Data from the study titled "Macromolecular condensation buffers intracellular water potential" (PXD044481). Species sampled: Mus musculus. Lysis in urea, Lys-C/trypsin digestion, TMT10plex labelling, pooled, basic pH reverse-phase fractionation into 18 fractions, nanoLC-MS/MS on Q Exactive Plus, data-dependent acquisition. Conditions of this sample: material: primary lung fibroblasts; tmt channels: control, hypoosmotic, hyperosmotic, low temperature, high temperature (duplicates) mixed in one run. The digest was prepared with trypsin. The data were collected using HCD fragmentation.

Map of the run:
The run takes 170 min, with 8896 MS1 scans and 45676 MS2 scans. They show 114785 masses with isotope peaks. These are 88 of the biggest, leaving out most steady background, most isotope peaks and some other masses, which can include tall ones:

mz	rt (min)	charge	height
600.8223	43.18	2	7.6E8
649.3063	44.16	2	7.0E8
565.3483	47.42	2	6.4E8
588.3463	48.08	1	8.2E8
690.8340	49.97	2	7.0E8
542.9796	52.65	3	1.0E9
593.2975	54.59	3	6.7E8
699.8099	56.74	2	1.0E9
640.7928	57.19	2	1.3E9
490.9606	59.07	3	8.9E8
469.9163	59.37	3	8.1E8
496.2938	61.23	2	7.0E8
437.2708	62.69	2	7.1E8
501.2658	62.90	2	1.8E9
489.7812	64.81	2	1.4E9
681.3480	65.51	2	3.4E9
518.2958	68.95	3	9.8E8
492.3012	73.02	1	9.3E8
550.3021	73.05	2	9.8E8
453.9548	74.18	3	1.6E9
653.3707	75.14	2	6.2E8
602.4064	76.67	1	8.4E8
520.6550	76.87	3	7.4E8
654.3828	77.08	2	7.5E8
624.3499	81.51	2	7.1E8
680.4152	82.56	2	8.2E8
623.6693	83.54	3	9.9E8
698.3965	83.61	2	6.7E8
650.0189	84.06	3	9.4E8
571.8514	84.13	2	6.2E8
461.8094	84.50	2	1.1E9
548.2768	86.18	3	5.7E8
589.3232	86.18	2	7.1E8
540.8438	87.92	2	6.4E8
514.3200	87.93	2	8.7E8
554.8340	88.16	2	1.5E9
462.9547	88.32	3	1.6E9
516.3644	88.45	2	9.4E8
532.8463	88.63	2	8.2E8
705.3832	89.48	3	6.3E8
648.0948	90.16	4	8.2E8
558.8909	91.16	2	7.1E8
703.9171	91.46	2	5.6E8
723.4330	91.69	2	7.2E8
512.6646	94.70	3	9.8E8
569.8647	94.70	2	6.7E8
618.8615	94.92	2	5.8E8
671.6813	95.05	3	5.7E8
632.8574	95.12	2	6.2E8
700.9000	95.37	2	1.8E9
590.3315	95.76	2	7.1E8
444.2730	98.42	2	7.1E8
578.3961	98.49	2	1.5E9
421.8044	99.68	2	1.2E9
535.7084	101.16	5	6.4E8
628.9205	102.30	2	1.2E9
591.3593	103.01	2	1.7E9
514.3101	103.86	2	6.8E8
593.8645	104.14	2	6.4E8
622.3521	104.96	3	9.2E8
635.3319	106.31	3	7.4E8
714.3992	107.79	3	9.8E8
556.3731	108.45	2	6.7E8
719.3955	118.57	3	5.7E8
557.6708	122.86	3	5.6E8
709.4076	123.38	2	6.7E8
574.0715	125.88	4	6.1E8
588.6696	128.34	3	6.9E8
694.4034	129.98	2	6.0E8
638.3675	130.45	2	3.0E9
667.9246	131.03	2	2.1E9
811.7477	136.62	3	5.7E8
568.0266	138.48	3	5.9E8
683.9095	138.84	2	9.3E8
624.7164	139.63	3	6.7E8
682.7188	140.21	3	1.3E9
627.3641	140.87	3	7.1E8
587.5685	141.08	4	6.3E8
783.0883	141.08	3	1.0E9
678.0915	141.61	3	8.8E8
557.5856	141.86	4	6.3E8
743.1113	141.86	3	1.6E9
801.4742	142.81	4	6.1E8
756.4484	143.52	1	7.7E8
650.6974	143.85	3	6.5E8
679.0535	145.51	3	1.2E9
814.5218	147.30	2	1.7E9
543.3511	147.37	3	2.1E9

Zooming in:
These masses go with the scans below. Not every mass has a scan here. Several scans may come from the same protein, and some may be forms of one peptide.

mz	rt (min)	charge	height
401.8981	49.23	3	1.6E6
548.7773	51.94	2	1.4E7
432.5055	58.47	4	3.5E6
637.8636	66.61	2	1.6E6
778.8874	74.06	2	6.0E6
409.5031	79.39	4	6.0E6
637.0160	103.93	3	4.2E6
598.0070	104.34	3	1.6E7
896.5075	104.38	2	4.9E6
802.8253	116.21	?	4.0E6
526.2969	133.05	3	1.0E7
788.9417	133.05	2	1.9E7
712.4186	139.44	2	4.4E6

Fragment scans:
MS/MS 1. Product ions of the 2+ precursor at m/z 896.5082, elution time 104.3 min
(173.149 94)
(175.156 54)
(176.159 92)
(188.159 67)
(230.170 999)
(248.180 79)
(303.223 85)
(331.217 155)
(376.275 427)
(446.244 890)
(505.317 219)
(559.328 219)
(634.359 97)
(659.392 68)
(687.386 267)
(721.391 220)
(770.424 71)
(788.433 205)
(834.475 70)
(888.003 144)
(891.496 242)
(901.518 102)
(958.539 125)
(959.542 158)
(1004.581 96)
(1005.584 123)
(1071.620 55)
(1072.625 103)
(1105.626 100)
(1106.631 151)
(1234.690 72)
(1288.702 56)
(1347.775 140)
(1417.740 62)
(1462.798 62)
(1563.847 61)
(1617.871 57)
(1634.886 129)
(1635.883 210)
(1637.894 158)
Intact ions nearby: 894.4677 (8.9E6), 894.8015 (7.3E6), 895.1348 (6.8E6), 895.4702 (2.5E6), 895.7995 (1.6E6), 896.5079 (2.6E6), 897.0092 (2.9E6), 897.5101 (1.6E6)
Peptide: (tmt)-TDLQTLGLSEEK(tmt)
Confidence: firm, 99%
Assignments:
* 230.170 = tag ion
* 303.223 = a1
* 331.217 = b1
* 376.275 = y1
* 446.244 = b2
* 505.317 = y2
* 559.328 = b3
* 634.359 = y3
* 659.392 = a4
* 687.386 = b4
* 721.391 = y4
* 770.424 = b5-18
* 788.433 = b5
* 834.475 = y5
* 891.496 = y6
* 901.518 = b6
* 958.539 = b7
* 1004.581 = y7
* 1071.620 = b8
* 1105.626 = y8

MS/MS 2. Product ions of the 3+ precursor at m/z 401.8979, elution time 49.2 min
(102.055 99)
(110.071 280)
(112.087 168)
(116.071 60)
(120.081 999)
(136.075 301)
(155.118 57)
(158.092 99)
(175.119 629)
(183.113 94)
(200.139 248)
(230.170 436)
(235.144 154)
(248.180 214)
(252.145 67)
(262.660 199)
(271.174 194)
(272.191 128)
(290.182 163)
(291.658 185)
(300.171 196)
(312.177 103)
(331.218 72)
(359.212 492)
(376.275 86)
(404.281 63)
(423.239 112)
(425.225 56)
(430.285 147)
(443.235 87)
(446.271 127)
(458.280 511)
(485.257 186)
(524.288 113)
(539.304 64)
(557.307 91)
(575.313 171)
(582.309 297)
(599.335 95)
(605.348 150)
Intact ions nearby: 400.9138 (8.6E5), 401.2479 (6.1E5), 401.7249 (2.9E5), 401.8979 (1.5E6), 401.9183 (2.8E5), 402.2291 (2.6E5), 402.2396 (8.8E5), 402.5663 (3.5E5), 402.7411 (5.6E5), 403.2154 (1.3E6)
Peptide: (tmt)-EVFPGNRR
Confidence: firm, 99%
Assignments:
* 102.055 = Imm-E
* 112.087 = Imm-R-17
* 120.081 = Imm-F
* 158.092 = y1-17
* 175.119 = y1
* 230.170 = tag ion
* 291.658 = y5-17^2
* 300.171 = y5^2
* 331.218 = y2
* 359.212 = b1
* 423.239 = y7^2
* 425.225 = internal PGNR
* 430.285 = a2
* 458.280 = b2
* 485.257 = y4-17
* 582.309 = y5-17
* 599.335 = y5
* 605.348 = b3

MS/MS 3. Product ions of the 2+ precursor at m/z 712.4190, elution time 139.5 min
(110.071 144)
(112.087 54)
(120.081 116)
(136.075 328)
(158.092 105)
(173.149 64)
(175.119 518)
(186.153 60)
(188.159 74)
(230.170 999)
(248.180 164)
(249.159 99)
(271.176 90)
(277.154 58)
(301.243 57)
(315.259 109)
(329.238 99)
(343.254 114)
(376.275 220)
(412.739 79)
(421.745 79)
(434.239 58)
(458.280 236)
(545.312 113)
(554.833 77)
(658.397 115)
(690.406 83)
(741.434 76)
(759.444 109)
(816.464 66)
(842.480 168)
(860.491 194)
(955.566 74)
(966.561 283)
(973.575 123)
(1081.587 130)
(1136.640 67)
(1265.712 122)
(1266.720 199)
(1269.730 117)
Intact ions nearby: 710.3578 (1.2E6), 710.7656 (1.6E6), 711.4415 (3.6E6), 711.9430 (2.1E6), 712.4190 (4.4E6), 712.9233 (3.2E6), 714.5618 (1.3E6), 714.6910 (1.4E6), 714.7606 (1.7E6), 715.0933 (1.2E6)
Peptide: (tmt)-LDSLTTLYLR
Confidence: firm, 99%
Assignments:
* 112.087 = Imm-R-17
* 136.075 = Imm-Y
* 158.092 = y1-17
* 175.119 = y1
* 230.170 = tag ion
* 249.159 = internal LY-28
* 271.176 = y2-17
* 277.154 = internal LY
* 315.259 = a1
* 343.254 = b1
* 434.239 = y3-17
* 458.280 = b2
* 545.312 = b3
* 658.397 = b4
* 741.434 = b5-18
* 759.444 = b5
* 842.480 = b6-18
* 860.491 = b6
* 955.566 = b7-18
* 966.561 = y8
* 973.575 = b7
* 1081.587 = y9
* 1136.640 = b8

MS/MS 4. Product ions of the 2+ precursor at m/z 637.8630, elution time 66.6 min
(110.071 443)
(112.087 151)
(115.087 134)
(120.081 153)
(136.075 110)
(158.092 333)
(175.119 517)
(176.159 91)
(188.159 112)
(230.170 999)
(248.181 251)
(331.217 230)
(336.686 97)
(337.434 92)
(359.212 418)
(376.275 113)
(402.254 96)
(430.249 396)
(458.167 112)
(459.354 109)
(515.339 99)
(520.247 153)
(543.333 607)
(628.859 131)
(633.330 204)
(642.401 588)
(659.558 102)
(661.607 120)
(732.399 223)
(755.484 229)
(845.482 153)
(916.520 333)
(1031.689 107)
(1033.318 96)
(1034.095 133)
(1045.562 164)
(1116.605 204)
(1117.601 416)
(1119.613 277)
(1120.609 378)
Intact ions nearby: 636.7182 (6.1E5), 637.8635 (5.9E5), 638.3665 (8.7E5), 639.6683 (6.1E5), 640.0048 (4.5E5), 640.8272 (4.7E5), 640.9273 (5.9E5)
Peptide: (tmt)-EALVISGSGGR
Confidence: good, 90%
Assignments:
* 112.087 = Imm-R-17
* 158.092 = y1-17
* 175.119 = y1
* 230.170 = tag ion
* 331.217 = a1
* 359.212 = b1
* 402.254 = a2
* 430.249 = b2
* 515.339 = a3
* 520.247 = y6
* 543.333 = b3
* 628.859 = p-18^2
* 633.330 = y7
* 642.401 = b4
* 732.399 = y8
* 755.484 = b5
* 845.482 = y9
* 916.520 = y10

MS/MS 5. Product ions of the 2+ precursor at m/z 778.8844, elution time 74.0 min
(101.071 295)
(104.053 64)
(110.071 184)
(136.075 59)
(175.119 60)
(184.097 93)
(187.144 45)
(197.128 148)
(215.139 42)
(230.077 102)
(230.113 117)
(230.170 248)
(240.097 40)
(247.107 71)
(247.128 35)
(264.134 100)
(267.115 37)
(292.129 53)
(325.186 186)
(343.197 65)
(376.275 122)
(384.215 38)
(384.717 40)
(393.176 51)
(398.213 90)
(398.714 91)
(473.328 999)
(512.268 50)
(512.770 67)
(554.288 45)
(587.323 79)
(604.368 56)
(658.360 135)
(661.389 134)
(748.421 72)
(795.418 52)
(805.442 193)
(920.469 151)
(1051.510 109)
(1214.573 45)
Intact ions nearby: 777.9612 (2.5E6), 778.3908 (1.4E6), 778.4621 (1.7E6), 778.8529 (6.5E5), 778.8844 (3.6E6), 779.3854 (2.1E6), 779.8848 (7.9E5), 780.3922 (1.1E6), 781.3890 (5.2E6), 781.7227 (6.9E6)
Peptide: LTQYMDGSGMPK(tmt)
Confidence: firm, 99%
Assignments:
* 101.071 = Imm-Q
* 104.053 = Imm-M
* 136.075 = Imm-Y
* 187.144 = a2
* 197.128 = b2-18
* 215.139 = b2
* 230.113 = internal TQ
* 230.170 = tag ion
* 264.134 = internal QY-28
* 292.129 = internal QY
* 325.186 = b3-18
* 343.197 = b3
* 376.275 = y1
* 393.176 = internal TQY
* 473.328 = y2
* 604.368 = y3
* 661.389 = y4
* 748.421 = y5
* 805.442 = y6
* 920.469 = y7
* 1051.510 = y8
* 1214.573 = y9

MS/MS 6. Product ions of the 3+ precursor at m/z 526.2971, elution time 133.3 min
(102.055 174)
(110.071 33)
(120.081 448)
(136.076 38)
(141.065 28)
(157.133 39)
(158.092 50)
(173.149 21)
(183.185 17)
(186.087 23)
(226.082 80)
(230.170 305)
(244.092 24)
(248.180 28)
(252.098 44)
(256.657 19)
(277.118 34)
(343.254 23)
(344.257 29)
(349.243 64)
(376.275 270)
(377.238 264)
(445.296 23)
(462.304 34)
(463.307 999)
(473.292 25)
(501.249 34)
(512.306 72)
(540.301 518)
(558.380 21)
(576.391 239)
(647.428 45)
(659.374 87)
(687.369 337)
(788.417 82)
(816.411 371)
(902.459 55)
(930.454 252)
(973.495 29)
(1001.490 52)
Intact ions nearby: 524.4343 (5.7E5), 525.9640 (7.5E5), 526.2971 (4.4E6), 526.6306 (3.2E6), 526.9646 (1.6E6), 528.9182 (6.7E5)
Peptide: (tmt)-FYFENALSK(tmt)
Confidence: firm, 99%
Assignments:
* 102.055 = Imm-E
* 120.081 = Imm-F
* 136.076 = Imm-Y
* 158.092 = internal NA-28
* 186.087 = internal NA
* 226.082 = internal EN-18
* 230.170 = tag ion
* 244.092 = internal EN
* 277.118 = internal FE
* 349.243 = a1
* 376.275 = y1
* 377.238 = b1
* 445.296 = y2-18
* 463.307 = y2
* 512.306 = a2
* 540.301 = b2
* 558.380 = y3-18
* 576.391 = y3
* 647.428 = y4
* 659.374 = a3
* 687.369 = b3
* 788.417 = a4
* 816.411 = b4
* 902.459 = a5
* 930.454 = b5
* 973.495 = a6
* 1001.490 = b6

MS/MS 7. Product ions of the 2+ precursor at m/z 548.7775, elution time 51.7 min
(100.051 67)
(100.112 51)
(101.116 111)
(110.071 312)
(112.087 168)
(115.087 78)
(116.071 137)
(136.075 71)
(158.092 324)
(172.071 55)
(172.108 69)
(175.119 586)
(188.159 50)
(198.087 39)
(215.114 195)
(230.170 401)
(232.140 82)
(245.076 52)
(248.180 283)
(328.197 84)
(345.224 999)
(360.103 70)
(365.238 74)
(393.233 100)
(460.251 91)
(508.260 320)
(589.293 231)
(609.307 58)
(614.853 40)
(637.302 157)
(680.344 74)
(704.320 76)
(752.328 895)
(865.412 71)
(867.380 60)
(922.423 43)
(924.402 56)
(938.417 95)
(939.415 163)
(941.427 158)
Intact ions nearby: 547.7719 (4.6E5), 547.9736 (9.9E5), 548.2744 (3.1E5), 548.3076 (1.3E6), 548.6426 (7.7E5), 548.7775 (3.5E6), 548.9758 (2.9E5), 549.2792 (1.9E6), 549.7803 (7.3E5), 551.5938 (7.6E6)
Peptide: (tmt)-YDEDLGR
Confidence: firm, 99%
Assignments:
* 112.087 = Imm-R-17
* 136.075 = Imm-Y
* 158.092 = y1-17
* 175.119 = y1
* 215.114 = y2-17
* 230.170 = tag ion
* 232.140 = y2
* 245.076 = internal DE
* 328.197 = y3-17
* 345.224 = y3
* 360.103 = internal DED
* 365.238 = a1
* 393.233 = b1
* 460.251 = y4
* 508.260 = b2
* 589.293 = y5
* 609.307 = a3
* 637.302 = b3
* 704.320 = y6
* 752.328 = b4
* 865.412 = b5

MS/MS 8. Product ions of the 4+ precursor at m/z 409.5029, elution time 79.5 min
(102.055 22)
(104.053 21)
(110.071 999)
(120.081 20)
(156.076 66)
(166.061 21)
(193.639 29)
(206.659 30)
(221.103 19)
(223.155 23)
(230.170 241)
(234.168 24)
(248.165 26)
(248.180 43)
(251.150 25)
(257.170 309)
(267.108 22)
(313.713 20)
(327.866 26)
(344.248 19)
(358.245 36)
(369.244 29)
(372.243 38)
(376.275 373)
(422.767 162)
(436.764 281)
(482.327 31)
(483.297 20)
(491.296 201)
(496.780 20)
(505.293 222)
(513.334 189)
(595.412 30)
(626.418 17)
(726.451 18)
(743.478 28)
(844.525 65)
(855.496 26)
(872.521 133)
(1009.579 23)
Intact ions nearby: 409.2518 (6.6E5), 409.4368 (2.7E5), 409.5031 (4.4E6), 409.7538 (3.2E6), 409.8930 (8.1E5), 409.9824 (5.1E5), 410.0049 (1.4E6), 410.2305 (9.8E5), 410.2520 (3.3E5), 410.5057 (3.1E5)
Peptide: (tmt)-RILMEHIHK(tmt)
Confidence: firm, 99%
Assignments:
* 102.055 = Imm-E
* 104.053 = Imm-M
* 110.071 = Imm-H
* 193.639 = b1^2
* 223.155 = internal HI-28
* 230.170 = tag ion
* 251.150 = internal HI
* 257.170 = y2^2
* 267.108 = internal EH
* 313.713 = y3^2
* 372.243 = b4^2
* 376.275 = y1
* 436.764 = b5^2
* 482.327 = b2-17
* 496.780 = b6-17^2
* 505.293 = b6^2
* 513.334 = y2
* 595.412 = b3-17
* 626.418 = y3
* 726.451 = b4-17
* 743.478 = b4
* 844.525 = a5
* 855.496 = b5-17
* 872.521 = b5
* 1009.579 = b6

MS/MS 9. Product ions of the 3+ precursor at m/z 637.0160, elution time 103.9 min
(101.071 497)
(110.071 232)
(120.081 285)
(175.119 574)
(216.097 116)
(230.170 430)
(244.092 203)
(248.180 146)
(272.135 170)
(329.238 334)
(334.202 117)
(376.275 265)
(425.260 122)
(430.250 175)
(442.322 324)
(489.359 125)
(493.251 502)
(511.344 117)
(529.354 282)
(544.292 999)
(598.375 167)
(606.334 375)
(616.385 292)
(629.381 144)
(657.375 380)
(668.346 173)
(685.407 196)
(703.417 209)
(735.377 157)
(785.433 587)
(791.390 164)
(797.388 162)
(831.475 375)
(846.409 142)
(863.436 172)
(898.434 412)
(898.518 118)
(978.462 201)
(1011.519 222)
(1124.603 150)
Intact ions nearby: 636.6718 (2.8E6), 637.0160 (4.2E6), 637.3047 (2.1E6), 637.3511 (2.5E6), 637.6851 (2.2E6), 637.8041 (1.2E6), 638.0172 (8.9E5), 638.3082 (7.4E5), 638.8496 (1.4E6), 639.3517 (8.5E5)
Peptide: (tmt)-AENLQLLTENELHR
Confidence: firm, 99%
Assignments:
* 101.071 = Imm-Q
* 110.071 = Imm-H
* 175.119 = y1
* 230.170 = tag ion
* 425.260 = y3
* 430.250 = b2
* 544.292 = b3
* 629.381 = a4
* 657.375 = b4
* 668.346 = y5
* 785.433 = b5
* 797.388 = y6
* 898.434 = y7
* 898.518 = b6
* 1011.519 = y8
* 1124.603 = y9

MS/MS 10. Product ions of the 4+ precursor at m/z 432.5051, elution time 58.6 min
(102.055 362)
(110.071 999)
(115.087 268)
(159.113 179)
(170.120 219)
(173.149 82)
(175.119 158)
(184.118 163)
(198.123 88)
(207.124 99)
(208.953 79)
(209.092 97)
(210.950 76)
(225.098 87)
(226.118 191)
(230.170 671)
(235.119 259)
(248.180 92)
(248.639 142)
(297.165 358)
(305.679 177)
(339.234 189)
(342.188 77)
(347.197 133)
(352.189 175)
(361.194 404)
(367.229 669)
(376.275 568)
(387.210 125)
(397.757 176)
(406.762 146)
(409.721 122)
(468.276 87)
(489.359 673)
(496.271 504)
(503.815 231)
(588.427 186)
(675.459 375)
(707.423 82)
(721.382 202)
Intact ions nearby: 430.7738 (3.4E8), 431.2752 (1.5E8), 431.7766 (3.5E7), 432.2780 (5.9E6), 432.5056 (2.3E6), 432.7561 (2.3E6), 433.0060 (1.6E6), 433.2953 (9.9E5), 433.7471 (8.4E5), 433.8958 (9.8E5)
Peptide: (tmt)-HEPQPPHSVLK(tmt)
Confidence: firm, 99%
Assignments:
* 102.055 = Imm-E
* 110.071 = Imm-H
* 184.118 = b1^2
* 198.123 = internal PQ-28
* 207.124 = internal PH-28
* 225.098 = internal HS
* 226.118 = internal PQ
* 230.170 = tag ion
* 235.119 = internal PH
* 248.639 = b2^2
* 297.165 = b3^2
* 339.234 = a1
* 352.189 = b4-18^2
* 361.194 = b4^2
* 367.229 = b1
* 376.275 = y1
* 397.757 = y5-18^2
* 406.762 = y5^2
* 409.721 = b5^2
* 468.276 = a2
* 489.359 = y2
* 496.271 = b2
* 503.815 = y7^2
* 588.427 = y3
* 675.459 = y4
* 721.382 = b4

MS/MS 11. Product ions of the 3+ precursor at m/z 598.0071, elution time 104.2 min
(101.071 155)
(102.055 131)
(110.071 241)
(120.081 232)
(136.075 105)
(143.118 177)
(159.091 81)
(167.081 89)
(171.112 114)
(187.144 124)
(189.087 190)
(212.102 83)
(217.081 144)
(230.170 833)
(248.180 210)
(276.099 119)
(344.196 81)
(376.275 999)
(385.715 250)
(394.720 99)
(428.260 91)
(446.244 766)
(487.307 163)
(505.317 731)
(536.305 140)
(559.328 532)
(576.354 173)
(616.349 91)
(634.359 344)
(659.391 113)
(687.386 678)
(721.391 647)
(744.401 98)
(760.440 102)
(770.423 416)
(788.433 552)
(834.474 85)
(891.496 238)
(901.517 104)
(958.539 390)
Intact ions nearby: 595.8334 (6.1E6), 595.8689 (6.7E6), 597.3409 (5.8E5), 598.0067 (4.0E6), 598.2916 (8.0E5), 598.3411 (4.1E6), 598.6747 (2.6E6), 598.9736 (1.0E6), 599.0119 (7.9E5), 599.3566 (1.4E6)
Same neutral mass as scan 1, at another charge and at about the same time. Shared peaks include scan 1's b6, b7, y1, y2, y3, y4, y5 and y6.
Peptide: (tmt)-TDLQTLGLSEEK(tmt)
Confidence: firm, 99%
Assignments:
* 101.071 = Imm-Q
* 102.055 = Imm-E
* 143.118 = internal LG-28
* 171.112 = internal LG
* 189.087 = internal SE-28
* 217.081 = internal SE
* 230.170 = tag ion
* 376.275 = y1
* 446.244 = b2
* 487.307 = y2-18
* 505.317 = y2
* 559.328 = b3
* 616.349 = y3-18
* 634.359 = y3
* 659.391 = a4
* 687.386 = b4
* 721.391 = y4
* 760.440 = a5
* 770.423 = b5-18
* 788.433 = b5
* 834.474 = y5
* 891.496 = y6
* 901.517 = b6
* 958.539 = b7

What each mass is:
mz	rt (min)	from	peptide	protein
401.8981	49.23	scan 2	(tmt)-EVFPGNRR	Spats2
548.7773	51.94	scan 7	(tmt)-YDEDLGR	Spats2
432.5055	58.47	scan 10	(tmt)-HEPQPPHSVLK(tmt)	Nckipsd
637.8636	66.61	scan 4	(tmt)-EALVISGSGGR	Nckipsd
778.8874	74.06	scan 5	LTQYMDGSGMPK(tmt)	Camk2d
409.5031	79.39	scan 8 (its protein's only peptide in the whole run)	(tmt)-RILMEHIHK(tmt)	Rpl19 (rests on one peptide)
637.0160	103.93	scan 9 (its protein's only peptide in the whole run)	(tmt)-AENLQLLTENELHR	Hexim1 (rests on one peptide)
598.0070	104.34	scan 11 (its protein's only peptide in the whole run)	(tmt)-TDLQTLGLSEEK(tmt)	Commd7 (rests on one peptide)
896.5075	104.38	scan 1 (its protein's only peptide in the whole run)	(tmt)-TDLQTLGLSEEK(tmt)	Commd7 (rests on one peptide)
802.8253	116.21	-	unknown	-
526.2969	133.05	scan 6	(tmt)-FYFENALSK(tmt)	Camk2d
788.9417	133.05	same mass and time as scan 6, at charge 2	(tmt)-FYFENALSK(tmt)	Camk2d
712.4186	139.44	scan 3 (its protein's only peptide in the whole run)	(tmt)-LDSLTTLYLR	Shoc2 (rests on one peptide)

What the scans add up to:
- Scans 2 and 7: 2 peptides of Spermatogenesis-associated serine-rich protein 2 (Spats2, Q8K1N4). These scans cover residues 344-350 and 442-449 of its 545 residues.
- Scans 4 and 10: 2 peptides of NCK-interacting protein with SH3 domain (Nckipsd, Q9ESJ4). These scans cover residues 185-195 and 598-608 of its 714 residues.
- Scans 5 and 6: 2 peptides of Calcium/calmodulin-dependent protein kinase type II subunit delta (Camk2d, Q6PHZ2). These scans cover residues 397-405 and 434-445 of its 499 residues.